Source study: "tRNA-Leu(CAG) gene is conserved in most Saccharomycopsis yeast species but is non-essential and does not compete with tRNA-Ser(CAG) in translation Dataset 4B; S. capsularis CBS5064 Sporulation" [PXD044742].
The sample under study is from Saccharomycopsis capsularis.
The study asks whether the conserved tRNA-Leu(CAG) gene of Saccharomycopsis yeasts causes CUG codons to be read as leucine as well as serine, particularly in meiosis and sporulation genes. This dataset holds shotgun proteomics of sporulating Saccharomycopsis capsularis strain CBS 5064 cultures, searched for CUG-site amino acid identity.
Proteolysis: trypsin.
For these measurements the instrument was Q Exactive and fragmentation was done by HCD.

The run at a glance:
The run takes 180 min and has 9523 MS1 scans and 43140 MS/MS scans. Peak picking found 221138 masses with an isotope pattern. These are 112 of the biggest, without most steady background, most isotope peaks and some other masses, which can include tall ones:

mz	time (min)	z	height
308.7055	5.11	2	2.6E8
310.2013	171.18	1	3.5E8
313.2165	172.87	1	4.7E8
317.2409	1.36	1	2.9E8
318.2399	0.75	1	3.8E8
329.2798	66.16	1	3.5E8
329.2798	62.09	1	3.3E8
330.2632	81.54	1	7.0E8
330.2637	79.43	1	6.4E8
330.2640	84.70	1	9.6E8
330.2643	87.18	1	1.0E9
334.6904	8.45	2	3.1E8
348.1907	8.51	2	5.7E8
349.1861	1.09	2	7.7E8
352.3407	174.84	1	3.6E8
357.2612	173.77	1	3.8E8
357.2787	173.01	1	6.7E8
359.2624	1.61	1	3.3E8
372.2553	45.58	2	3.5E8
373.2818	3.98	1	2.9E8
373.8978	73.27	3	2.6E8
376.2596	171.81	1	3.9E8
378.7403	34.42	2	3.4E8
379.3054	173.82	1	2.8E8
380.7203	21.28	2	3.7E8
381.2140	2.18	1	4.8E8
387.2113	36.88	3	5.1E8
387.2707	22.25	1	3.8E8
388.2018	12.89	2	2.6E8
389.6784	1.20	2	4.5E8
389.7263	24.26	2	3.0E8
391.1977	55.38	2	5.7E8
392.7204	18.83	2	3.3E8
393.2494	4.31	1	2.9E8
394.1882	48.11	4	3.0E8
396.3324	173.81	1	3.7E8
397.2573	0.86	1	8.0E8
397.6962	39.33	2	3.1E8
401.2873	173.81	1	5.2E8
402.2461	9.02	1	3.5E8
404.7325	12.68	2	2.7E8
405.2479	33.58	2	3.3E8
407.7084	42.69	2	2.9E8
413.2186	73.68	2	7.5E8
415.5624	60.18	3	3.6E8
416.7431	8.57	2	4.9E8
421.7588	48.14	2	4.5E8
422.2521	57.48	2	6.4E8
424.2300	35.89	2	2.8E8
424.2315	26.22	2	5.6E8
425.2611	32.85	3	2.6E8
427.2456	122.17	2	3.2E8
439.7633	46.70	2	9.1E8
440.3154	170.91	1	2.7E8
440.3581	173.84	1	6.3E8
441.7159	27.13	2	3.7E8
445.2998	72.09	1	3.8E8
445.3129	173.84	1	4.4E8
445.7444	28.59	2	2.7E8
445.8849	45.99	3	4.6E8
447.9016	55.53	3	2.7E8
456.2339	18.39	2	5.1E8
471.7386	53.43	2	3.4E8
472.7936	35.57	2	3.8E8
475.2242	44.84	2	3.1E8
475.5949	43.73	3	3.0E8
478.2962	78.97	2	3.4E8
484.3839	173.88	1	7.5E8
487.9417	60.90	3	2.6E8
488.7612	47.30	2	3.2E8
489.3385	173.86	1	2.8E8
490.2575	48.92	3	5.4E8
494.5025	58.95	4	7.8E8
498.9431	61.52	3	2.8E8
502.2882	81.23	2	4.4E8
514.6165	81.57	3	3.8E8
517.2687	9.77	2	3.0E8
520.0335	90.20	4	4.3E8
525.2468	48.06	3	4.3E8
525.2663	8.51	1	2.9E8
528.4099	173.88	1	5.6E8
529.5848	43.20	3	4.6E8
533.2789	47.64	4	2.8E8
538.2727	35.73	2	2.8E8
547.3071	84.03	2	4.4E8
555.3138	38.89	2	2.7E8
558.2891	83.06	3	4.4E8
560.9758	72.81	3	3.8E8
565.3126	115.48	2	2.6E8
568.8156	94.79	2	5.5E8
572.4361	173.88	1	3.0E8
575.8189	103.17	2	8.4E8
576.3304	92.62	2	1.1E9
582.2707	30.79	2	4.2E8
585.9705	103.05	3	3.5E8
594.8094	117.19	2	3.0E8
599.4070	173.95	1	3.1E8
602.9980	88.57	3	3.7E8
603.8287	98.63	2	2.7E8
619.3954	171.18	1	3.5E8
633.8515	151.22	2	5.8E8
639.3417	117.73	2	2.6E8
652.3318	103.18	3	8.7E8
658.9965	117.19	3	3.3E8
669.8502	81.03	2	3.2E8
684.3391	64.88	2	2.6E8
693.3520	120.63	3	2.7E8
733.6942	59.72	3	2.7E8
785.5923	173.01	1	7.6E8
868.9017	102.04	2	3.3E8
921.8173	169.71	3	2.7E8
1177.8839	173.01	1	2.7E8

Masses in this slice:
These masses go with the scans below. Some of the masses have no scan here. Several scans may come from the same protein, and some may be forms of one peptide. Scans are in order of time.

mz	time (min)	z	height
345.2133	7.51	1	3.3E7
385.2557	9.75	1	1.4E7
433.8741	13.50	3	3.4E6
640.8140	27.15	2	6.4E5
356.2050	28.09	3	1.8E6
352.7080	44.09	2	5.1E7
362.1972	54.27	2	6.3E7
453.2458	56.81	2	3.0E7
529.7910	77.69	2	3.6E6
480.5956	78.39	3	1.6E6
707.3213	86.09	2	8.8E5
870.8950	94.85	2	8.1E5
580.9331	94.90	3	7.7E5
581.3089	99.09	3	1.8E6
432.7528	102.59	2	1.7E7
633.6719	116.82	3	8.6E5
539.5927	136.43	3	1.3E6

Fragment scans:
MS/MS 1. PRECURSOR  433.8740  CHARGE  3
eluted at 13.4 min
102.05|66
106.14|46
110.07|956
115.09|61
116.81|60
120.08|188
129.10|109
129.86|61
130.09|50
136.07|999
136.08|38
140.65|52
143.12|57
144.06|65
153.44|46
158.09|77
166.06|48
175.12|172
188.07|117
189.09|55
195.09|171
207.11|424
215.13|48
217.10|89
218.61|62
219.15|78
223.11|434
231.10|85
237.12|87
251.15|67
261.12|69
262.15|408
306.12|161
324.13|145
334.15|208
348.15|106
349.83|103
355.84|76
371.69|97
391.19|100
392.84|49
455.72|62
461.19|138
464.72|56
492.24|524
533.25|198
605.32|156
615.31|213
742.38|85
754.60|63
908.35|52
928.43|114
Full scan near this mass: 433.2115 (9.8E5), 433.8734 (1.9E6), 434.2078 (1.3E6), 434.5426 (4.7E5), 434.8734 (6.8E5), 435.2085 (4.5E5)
What each peak is: 175.12 (y1+ +R) | 262.15 (y2+ +S) | 391.19 (y3+ +E) | 492.24 (y4+ +T) | 605.32 (y5+ +L) | 742.38 (y6+ +H) | 371.69 (y6++) | 928.43 (y8+ +GE) | 464.72 (y8++) | 533.25 (y9++ +H) | 355.84 (y9+++) | 348.15 (b6++) | 158.09 (y1-NH3+) | 455.72 (y8-H2O++) | 207.11 (a2+) | 195.09 (int(HG)) | 215.13 (int(LT)) | 231.10 (int(TE)) | 251.15 (int(HL)) | 306.12 (int(HGE-H2O)) | 324.13 (int(HGE)) | 461.19 (int(HGEH)) | 102.05 (Imm-E) | 110.07 (Imm-H) | 136.07 (Imm-Y)
Match: AYHGEHLTESR (confidence 99%)
Source protein: Small ribosomal subunit protein uS4m (DASC09_061050, A0AAV5QWC8, Saccharomycopsis crataegensis)

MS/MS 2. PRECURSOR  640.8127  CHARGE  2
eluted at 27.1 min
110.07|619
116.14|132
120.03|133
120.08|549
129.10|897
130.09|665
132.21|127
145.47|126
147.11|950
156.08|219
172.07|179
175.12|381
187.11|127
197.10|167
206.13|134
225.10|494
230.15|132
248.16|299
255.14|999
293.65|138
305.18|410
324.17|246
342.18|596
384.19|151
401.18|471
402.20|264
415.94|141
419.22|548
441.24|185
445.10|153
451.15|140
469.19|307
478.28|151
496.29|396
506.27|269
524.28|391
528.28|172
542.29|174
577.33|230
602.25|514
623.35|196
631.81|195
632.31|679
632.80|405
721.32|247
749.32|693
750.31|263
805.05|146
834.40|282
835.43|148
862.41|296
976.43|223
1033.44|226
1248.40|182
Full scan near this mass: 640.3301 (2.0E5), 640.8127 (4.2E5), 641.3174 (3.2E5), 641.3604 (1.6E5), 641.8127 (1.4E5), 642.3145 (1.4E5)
What each peak is: 147.11 (y1+ +K) | 248.16 (y2+ +T) | 305.18 (y3+ +G) | 419.22 (y4+ +N) | 401.18 (b3+ +RED) | 602.25 (b5+ +SN) | 749.32 (b6+ +F) | 862.41 (b7+ +I) | 129.10 (y1-H2O+) | 130.09 (y1-NH3+) | 230.15 (y2-H2O+) | 402.20 (y4-NH3+) | 721.32 (a6+) | 631.81 (precursor-H2O++) | 632.31 (precursor-NH3++) | 120.08 (Imm-F)
Match: REDSNFINGTK (confidence 99%)
Source protein: HTH APSES-type domain-containing protein (DASC09_013630, A0AAV5QGR3, Saccharomycopsis crataegensis)

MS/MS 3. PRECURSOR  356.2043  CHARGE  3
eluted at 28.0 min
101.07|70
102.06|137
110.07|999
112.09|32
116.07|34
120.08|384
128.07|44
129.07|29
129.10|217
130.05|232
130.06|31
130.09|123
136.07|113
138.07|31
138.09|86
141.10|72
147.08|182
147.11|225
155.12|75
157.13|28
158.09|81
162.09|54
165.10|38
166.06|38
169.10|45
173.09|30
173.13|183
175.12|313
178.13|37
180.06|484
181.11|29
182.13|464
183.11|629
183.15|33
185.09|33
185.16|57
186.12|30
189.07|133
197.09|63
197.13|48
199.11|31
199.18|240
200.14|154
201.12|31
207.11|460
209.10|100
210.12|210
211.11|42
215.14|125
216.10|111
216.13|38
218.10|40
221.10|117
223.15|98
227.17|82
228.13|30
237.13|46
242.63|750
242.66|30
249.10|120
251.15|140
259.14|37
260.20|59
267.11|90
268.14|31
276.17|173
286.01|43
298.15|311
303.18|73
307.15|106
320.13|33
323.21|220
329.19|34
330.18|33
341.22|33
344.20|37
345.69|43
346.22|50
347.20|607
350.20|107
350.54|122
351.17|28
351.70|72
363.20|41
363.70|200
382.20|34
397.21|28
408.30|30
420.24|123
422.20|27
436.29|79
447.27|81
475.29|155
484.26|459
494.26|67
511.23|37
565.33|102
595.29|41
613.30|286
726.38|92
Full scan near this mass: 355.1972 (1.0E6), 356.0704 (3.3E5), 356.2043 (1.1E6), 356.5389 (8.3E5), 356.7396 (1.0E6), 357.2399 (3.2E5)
What each peak is: 175.12 (y1+ +R) | 276.17 (y2+ +T) | 347.20 (y3+ +A) | 484.26 (y4+ +H) | 242.63 (y4++) | 613.30 (y5+ +E) | 307.15 (y5++) | 726.38 (y6+ +L) | 363.70 (y6++) | 420.24 (y7++ +L) | 228.13 (b2+ +QV) | 341.22 (b3+ +L) | 158.09 (y1-NH3+) | 259.14 (y2-NH3+) | 329.19 (y3-H2O+) | 330.18 (y3-NH3+) | 165.10 (y3-H2O++) | 595.29 (y5-H2O+) | 298.15 (y5-H2O++) | 210.12 (b2-H2O+) | 211.11 (b2-NH3+) | 323.21 (b3-H2O+) | 436.29 (b4-H2O+) | 565.33 (b5-H2O+) | 351.70 (b6-H2O++) | 101.07 (a1+) | 200.14 (a2+) | 350.20 (precursor-H2O+++) | 173.09 (int(AT)) | 181.11 (int(HA-CO)) | 199.18 (int(LL-CO)) | 209.10 (int(HA)) | 227.17 (int(LL)) | 249.10 (int(EH-H2O)) | 267.11 (int(EH)) | 102.06 (Imm-E) | 110.07 (Imm-H) | 112.09 (Imm-R-NH3) | 350.54 (precursor-H2O+++ isotope)
Match: QVLLEHATR (confidence 99%)
Source protein: Hsp70 family ATPase (DASC09_037840, A0AAV5QNY1, Saccharomycopsis crataegensis)

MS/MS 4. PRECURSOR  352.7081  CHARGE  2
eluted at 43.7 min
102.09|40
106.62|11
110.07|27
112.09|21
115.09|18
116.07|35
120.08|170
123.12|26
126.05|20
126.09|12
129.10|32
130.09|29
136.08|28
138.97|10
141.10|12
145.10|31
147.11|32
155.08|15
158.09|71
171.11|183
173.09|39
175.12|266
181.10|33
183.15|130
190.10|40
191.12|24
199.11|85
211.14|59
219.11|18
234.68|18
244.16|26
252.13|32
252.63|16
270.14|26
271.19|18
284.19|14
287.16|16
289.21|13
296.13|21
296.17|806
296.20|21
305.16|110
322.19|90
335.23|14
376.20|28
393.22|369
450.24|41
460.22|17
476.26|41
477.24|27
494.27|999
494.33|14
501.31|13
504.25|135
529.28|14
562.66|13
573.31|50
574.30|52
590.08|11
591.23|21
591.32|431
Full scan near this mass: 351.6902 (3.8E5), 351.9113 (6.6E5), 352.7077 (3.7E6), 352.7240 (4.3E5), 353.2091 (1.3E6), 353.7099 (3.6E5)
What each peak is: no assignments
Match: no reliable match

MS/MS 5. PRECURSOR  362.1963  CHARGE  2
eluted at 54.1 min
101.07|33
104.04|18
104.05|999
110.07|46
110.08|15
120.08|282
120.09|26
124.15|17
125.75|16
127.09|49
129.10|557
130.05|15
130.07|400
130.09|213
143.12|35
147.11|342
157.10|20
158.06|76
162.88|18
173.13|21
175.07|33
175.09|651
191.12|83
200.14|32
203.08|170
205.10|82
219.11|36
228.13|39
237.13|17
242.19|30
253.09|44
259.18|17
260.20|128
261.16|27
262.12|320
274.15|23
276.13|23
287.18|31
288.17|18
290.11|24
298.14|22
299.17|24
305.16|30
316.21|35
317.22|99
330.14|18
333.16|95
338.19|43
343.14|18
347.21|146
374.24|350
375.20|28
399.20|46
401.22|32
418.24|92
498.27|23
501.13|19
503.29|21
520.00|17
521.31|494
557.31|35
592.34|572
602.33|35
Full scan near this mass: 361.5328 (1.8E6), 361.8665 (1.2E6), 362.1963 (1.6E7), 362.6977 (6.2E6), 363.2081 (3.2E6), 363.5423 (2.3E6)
What each peak is: 147.11 (y1+ +K) | 260.20 (y2+ +L) | 317.22 (y3+ +G) | 374.24 (y4+ +G) | 521.31 (y5+ +F) | 261.16 (y5++) | 592.34 (y6+ +A) | 203.08 (b2+ +MA) | 129.10 (y1-H2O+) | 130.09 (y1-NH3+) | 242.19 (y2-H2O+) | 175.09 (a2+) | 191.12 (int(AF-CO)) | 205.10 (int(FG)) | 219.11 (int(AF)) | 228.13 (int(GGL)) | 262.12 (int(FGG)) | 333.16 (int(AFGG)) | 375.20 (int(FGGL)) | 104.05 (Imm-M) | 120.08 (Imm-F)
Match: MAFGGLK (confidence 99%)
Source protein: Cytochrome c isoform 1 (DASC09_016170, A0AAV5QI83, Saccharomycopsis crataegensis)

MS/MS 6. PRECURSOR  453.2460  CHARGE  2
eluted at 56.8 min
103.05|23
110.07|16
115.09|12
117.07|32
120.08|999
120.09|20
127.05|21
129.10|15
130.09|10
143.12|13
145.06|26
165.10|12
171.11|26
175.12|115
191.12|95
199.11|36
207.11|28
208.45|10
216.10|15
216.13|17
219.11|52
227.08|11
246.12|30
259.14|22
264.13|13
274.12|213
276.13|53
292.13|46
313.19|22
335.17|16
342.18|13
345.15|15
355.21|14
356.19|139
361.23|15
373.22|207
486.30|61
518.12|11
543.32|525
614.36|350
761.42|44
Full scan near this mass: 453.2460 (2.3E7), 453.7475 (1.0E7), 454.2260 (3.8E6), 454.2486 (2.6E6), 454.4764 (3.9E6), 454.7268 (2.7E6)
What each peak is: 175.12 (y1+ +R) | 373.22 (y3+ +PT) | 486.30 (y4+ +L) | 543.32 (y5+ +G) | 614.36 (y6+ +A) | 761.42 (y7+ +F) | 145.06 (b2+ +GS) | 292.13 (b3+ +F) | 259.14 (y2-NH3+) | 355.21 (y3-H2O+) | 356.19 (y3-NH3+) | 127.05 (b2-H2O+) | 274.12 (b3-H2O+) | 345.15 (b4-H2O+) | 117.07 (a2+) | 264.13 (a3+) | 143.12 (int(GL-CO)) | 171.11 (int(GL)) | 191.12 (int(FA-CO)) | 199.11 (int(PT)) | 219.11 (int(FA)) | 276.13 (int(FAG)) | 120.08 (Imm-F)
Match: GSFAGLPTR (confidence 99%)
Source protein: Mir1 protein (DASC09_008540, A0AAV5QFU0, Saccharomycopsis crataegensis)

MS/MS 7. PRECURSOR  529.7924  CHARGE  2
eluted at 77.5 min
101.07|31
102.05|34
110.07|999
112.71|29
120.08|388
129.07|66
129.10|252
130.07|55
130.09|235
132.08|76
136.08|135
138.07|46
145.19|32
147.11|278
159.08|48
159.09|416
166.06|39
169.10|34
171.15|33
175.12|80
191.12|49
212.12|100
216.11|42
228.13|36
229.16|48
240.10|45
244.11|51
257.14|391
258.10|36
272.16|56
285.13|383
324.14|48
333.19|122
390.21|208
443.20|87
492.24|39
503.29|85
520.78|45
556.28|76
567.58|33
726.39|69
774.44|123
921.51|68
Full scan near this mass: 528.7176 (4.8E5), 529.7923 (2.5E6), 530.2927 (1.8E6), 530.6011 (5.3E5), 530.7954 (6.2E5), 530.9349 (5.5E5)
What each peak is: 147.11 (y1+ +K) | 333.19 (y2+ +W) | 390.21 (y3+ +G) | 503.29 (y4+ +I) | 774.44 (y7+ +SAI) | 921.51 (y8+ +F) | 285.13 (b2+ +HF) | 443.20 (b4+ +SA) | 556.28 (b5+ +I) | 726.39 (b7+ +IG) | 129.10 (y1-H2O+) | 130.09 (y1-NH3+) | 257.14 (a2+) | 520.78 (precursor-H2O++) | 216.11 (int(GW-CO)) | 244.11 (int(GW)) | 272.16 (int(SAI)) | 110.07 (Imm-H) | 120.08 (Imm-F) | 159.09 (Imm-W)
Match: HFSAIIGWK (confidence 99%)
Source protein: Leucine aminopeptidase 2 (DASC09_022880, A0AAV5QLA2, Saccharomycopsis crataegensis)

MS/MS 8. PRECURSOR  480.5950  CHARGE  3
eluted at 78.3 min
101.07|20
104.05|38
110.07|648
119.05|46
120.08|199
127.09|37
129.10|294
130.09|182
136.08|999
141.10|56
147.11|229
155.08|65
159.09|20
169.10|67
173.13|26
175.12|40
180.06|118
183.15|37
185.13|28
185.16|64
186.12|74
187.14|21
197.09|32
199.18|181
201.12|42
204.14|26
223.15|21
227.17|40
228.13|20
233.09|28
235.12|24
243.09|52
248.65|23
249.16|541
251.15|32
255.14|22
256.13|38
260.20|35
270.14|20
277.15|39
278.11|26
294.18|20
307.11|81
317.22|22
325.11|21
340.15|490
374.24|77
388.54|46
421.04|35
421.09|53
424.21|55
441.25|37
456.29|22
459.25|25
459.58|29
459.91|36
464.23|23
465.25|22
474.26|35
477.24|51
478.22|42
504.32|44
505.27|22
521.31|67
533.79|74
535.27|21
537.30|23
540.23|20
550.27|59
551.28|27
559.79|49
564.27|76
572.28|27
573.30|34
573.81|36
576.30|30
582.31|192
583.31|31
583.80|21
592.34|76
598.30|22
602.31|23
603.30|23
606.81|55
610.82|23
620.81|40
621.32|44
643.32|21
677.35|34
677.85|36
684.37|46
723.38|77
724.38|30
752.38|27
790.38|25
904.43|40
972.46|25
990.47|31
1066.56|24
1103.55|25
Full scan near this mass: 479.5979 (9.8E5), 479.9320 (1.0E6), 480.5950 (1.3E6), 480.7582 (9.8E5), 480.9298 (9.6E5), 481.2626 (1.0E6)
Compared with scan 5, this peptide measures about 716.39 Da heavier. The peaks in common include that scan's y1+, y2+, y3+, y4+, y5+ and y6+.
What each peak is: 147.11 (y1+ +K) | 260.20 (y2+ +L) | 317.22 (y3+ +G) | 374.24 (y4+ +G) | 521.31 (y5+ +F) | 592.34 (y6+ +A) | 723.38 (y7+ +M) | 505.27 (y9++ +TK[Carbamidomethyl]) | 533.79 (y10++ +G) | 582.31 (y11++ +P) | 388.54 (y11+++) | 277.15 (b2+ +YI) | 129.10 (y1-H2O+) | 130.09 (y1-NH3+) | 573.30 (y11-H2O++) | 573.81 (y11-NH3++) | 249.16 (a2+) | 127.09 (int(PG-CO)) | 155.08 (int(PG)) | 228.13 (int(GGL)) | 256.13 (int(PGT)) | 441.25 (int(PGTK[Carbamidomethyl])) | 535.27 (int(K[Carbamidomethyl]MAF)) | 572.28 (int(PGTK[Carbamidomethyl]M)) | 643.32 (int(PGTK[Carbamidomethyl]MA)) | 104.05 (Imm-M) | 120.08 (Imm-F) | 136.08 (Imm-Y)
Match: YIPGTK[Carbamidomethyl]MAFGGLK (confidence 70%); else other (confidence 30%)
Source protein: Cytochrome c isoform 1 (DASC09_016170, A0AAV5QI83, Saccharomycopsis crataegensis), if the peptide is right

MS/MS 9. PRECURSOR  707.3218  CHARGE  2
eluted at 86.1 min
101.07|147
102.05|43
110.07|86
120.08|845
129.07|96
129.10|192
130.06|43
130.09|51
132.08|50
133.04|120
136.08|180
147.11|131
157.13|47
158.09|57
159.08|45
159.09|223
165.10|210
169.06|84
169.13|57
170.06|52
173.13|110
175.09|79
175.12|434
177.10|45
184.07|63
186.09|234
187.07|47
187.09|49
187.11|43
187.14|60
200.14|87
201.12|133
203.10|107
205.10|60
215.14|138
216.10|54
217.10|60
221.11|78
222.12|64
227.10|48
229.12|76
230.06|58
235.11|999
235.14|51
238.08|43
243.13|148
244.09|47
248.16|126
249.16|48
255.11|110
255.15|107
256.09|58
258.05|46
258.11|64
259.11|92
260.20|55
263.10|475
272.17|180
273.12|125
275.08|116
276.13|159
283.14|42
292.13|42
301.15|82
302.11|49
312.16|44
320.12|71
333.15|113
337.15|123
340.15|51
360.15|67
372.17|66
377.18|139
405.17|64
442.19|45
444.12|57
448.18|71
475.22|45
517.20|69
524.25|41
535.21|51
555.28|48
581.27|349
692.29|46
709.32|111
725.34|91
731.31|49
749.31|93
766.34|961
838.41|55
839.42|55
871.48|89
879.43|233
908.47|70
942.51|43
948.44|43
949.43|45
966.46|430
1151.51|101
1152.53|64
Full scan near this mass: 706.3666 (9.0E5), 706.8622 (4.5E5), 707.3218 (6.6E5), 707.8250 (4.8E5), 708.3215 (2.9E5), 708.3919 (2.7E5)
What each peak is: 175.12 (y1+ +R) | 377.18 (y3+ +SD) | 524.25 (y4+ +F) | 581.27 (y5+ +G) | 709.32 (y6+ +Q) | 766.34 (y7+ +G) | 879.43 (y8+ +I) | 966.46 (y9+ +S) | 263.10 (b2+ +DF) | 320.12 (b3+ +G) | 448.18 (b4+ +Q) | 535.21 (b5+ +S) | 158.09 (y1-NH3+) | 273.12 (y2-NH3+) | 360.15 (y3-NH3+) | 692.29 (y6-NH3+) | 749.31 (y7-NH3+) | 948.44 (y9-H2O+) | 949.43 (y9-NH3+) | 475.22 (y9-NH3++) | 302.11 (b3-H2O+) | 517.20 (b5-H2O+) | 235.11 (a2+) | 292.13 (a3+) | 173.13 (int(SI-CO)) | 177.10 (int(FG-CO)) | 186.09 (int(GQ)) | 201.12 (int(SI)) | 205.10 (int(FG)) | 216.10 (int(QS)) | 333.15 (int(FGQ)) | 101.07 (Imm-Q) | 120.08 (Imm-F)
Match: DFGQSIGQGFSDR (confidence 99%)
Source protein: Anp1 protein (DASC09_046970, A0AAV5QSJ7, Saccharomycopsis crataegensis)

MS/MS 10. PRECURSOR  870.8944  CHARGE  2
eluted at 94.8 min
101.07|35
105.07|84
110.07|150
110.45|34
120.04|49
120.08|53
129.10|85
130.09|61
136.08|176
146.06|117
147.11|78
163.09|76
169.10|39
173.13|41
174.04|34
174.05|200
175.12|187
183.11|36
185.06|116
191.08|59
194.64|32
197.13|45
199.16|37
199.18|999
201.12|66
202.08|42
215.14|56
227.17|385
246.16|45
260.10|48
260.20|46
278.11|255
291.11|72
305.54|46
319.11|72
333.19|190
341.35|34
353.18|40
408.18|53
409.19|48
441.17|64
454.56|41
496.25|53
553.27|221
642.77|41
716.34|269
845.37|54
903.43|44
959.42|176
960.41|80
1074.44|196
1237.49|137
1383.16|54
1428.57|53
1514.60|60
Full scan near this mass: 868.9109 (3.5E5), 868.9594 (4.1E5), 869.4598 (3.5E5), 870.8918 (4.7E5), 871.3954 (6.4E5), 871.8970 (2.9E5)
What each peak is: 175.12 (y1+ +R) | 246.16 (y2+ +A) | 333.19 (y3+ +S) | 496.25 (y4+ +Y) | 553.27 (y5+ +G) | 716.34 (y6+ +Y) | 959.42 (y8+ +NE) | 1074.44 (y9+ +D) | 120.08 (Imm-F) | 136.08 (Imm-Y)
Match: LFGWYDNEYGYSAR (confidence 90%)
Source protein: Glyceraldehyde-3-phosphate dehydrogenase (DASC09_009090, A0AAV5QGU4, Saccharomycopsis crataegensis)

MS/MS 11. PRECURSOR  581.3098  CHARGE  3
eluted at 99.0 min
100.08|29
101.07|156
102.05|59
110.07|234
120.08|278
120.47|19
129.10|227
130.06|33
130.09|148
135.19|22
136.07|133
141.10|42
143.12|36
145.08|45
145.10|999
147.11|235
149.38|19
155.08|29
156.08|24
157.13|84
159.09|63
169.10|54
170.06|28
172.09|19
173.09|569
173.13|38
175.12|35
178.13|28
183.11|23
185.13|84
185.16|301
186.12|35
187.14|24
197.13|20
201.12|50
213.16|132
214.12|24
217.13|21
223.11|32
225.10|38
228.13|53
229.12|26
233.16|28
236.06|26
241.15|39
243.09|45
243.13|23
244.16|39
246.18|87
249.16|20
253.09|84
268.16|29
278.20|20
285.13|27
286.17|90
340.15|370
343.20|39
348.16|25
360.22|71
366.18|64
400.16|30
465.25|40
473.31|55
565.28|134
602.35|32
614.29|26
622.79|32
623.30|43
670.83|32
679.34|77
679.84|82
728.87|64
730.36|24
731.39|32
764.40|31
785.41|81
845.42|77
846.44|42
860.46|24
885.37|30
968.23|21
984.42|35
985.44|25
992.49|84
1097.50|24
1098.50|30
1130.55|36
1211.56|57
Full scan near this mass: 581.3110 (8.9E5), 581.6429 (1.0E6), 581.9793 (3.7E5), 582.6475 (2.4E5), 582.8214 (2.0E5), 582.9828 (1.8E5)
What each peak is: 147.11 (y1+ +K) | 246.18 (y2+ +V) | 360.22 (y3+ +N) | 473.31 (y4+ +I) | 602.35 (y5+ +E) | 731.39 (y6+ +E) | 845.42 (y7+ +N) | 992.49 (y8+ +F) | 565.28 (y9++ +H) | 622.79 (y10++ +D) | 679.34 (y11++ +L) | 728.87 (y12++ +V) | 785.41 (y13++ +L) | 173.09 (b2+ +TA) | 286.17 (b3+ +L) | 129.10 (y1-H2O+) | 130.09 (y1-NH3+) | 343.20 (y3-NH3+) | 670.83 (y11-NH3++) | 155.08 (b2-H2O+) | 268.16 (b3-H2O+) | 145.10 (a2+) | 157.13 (int(AL-CO)) | 185.13 (int(AL)) | 185.16 (int(LV-CO)) | 186.12 (int(NV-CO)) | 201.12 (int(LD-CO)) | 213.16 (int(LV)) | 214.12 (int(NV)) | 225.10 (int(DH-CO)) | 228.13 (int(IN)) | 229.12 (int(LD)) | 243.13 (int(EI)) | 253.09 (int(DH)) | 285.13 (int(HF)) | 366.18 (int(LDH)) | 400.16 (int(DHF)) | 465.25 (int(VLDH)) | 102.05 (Imm-E) | 110.07 (Imm-H) | 120.08 (Imm-F) | 679.84 (y11++ isotope)
Match: TALVLDHFNEEINVK (confidence 99%)
Source protein: Nicotinamide-nucleotide adenylyltransferase (DASC09_042590, A0AAV5QQE9, Saccharomycopsis crataegensis)

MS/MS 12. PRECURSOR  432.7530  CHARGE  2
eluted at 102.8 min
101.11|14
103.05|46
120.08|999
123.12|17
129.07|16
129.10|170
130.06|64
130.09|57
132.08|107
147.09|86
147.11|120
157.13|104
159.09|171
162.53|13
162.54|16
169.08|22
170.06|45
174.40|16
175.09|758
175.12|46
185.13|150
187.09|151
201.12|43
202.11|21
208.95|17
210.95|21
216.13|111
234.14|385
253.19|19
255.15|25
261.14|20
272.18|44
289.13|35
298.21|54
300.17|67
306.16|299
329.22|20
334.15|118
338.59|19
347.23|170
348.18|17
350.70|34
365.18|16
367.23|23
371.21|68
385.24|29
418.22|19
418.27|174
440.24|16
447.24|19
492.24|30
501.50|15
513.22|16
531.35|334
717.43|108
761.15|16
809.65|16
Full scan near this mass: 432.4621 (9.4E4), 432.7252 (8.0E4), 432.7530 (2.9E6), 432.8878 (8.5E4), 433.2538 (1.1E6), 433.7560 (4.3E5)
What each peak is: 147.11 (y1+ +K) | 234.14 (y2+ +S) | 347.23 (y3+ +L) | 418.27 (y4+ +A) | 531.35 (y5+ +L) | 717.43 (y6+ +W) | 334.15 (b2+ +FW) | 447.24 (b3+ +L) | 129.10 (y1-H2O+) | 130.09 (y1-NH3+) | 216.13 (y2-H2O+) | 329.22 (y3-H2O+) | 201.12 (y4-NH3++) | 350.70 (y6-NH3++) | 306.16 (a2+) | 157.13 (int(LA-CO)) | 185.13 (int(LA)) | 272.18 (int(WL-CO)) | 298.21 (int(LAL)) | 300.17 (int(WL)) | 371.21 (int(WLA)) | 385.24 (int(LALS)) | 101.11 (Imm-K) | 120.08 (Imm-F) | 159.09 (Imm-W)
Match: FWLALSK (confidence 99%)
Source protein: Actin-related protein 2/3 complex subunit 3 (DASC09_039060, A0AAV5QPE1, Saccharomycopsis crataegensis)

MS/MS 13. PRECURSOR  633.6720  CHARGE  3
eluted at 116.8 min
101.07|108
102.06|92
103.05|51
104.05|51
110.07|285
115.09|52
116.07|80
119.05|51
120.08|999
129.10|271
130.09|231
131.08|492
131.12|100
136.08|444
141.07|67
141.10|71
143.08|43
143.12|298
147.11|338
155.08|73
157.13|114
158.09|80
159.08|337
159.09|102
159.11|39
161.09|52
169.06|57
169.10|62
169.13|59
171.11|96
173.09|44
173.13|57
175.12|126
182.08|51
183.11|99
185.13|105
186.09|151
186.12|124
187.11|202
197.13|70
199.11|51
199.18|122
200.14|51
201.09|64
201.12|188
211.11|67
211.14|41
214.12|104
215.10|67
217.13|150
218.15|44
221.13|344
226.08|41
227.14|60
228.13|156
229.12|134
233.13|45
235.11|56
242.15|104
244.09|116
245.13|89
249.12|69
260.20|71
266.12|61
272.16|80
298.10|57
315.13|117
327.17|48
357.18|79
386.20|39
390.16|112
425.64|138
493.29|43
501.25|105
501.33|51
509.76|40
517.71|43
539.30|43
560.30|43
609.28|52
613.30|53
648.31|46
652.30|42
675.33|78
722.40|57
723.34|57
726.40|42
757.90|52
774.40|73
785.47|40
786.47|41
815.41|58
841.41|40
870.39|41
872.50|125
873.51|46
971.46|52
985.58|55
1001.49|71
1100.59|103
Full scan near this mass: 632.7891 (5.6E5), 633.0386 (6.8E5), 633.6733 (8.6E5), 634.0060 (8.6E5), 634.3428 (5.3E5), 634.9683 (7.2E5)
What each peak is: 147.11 (y1+ +K) | 260.20 (y2+ +L) | 501.33 (y4+ +QL) | 785.47 (y6+ +FH) | 872.50 (y7+ +S) | 985.58 (y8+ +L) | 493.29 (y8++) | 1100.59 (y9+ +D) | 159.08 (b2+ +SA) | 272.16 (b3+ +L) | 386.20 (b4+ +N) | 129.10 (y1-H2O+) | 130.09 (y1-NH3+) | 141.07 (b2-H2O+) | 131.08 (a2+) | 315.13 (int(NAE)) | 101.07 (Imm-Q) | 102.06 (Imm-E) | 110.07 (Imm-H) | 120.08 (Imm-F) | 786.47 (y6+ isotope)
Match: SALNAENVDLSFHQLLK (confidence 99%)
Source protein: Rab family GTPase (DASC09_030390, A0AAV5QMN9, Saccharomycopsis crataegensis)

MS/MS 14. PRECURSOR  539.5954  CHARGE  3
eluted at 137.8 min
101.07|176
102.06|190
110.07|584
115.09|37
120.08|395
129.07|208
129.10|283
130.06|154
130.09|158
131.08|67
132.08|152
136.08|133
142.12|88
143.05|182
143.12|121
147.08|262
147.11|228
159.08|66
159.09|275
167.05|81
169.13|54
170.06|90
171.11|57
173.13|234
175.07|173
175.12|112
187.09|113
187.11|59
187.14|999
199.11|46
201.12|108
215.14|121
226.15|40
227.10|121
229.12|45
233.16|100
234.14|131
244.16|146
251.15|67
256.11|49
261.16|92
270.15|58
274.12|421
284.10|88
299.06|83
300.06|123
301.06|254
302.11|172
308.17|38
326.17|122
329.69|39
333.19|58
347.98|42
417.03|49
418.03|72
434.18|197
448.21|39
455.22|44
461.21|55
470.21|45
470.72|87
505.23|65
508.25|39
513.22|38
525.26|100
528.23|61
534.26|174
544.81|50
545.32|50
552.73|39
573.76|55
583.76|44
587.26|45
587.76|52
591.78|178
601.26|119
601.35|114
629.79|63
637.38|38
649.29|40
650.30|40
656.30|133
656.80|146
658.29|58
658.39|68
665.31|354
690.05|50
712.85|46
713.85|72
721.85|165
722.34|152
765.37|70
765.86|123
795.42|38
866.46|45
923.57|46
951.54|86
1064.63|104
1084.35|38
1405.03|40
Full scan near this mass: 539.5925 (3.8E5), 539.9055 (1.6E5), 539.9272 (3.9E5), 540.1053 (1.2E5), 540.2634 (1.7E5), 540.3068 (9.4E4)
What each peak is: no assignments
Match: unidentified

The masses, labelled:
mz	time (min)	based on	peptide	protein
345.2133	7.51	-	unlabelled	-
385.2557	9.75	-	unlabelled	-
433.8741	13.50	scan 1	AYHGEHLTESR	Small ribosomal subunit protein uS4m (A0AAV5QWC8)
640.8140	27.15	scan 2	REDSNFINGTK	HTH APSES-type domain-containing protein (A0AAV5QGR3)
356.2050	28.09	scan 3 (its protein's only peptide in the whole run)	QVLLEHATR	Hsp70 family ATPase (A0AAV5QNY1) (rests on one peptide)
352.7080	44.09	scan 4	unlabelled	-
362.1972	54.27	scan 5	MAFGGLK	Cytochrome c isoform 1 (A0AAV5QI83)
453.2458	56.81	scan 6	GSFAGLPTR	Mir1 protein (A0AAV5QFU0)
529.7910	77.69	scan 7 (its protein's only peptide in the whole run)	HFSAIIGWK	Leucine aminopeptidase 2 (A0AAV5QLA2) (rests on one peptide)
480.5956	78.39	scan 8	YIPGTK[Carbamidomethyl]MAFGGLK (uncertain)	Cytochrome c isoform 1 (A0AAV5QI83), if the peptide is right
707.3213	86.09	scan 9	DFGQSIGQGFSDR	Anp1 protein (A0AAV5QSJ7)
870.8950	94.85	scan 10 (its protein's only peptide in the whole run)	LFGWYDNEYGYSAR	Glyceraldehyde-3-phosphate dehydrogenase (A0AAV5QGU4) (rests on one peptide)
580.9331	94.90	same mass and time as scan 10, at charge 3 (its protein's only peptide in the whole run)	LFGWYDNEYGYSAR	Glyceraldehyde-3-phosphate dehydrogenase (A0AAV5QGU4) (rests on one peptide)
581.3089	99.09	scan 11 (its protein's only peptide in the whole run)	TALVLDHFNEEINVK	Nicotinamide-nucleotide adenylyltransferase (A0AAV5QQE9) (rests on one peptide)
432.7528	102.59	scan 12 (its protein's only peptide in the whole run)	FWLALSK	Actin-related protein 2/3 complex subunit 3 (A0AAV5QPE1) (rests on one peptide)
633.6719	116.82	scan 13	SALNAENVDLSFHQLLK	Rab family GTPase (A0AAV5QMN9)
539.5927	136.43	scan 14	unlabelled	-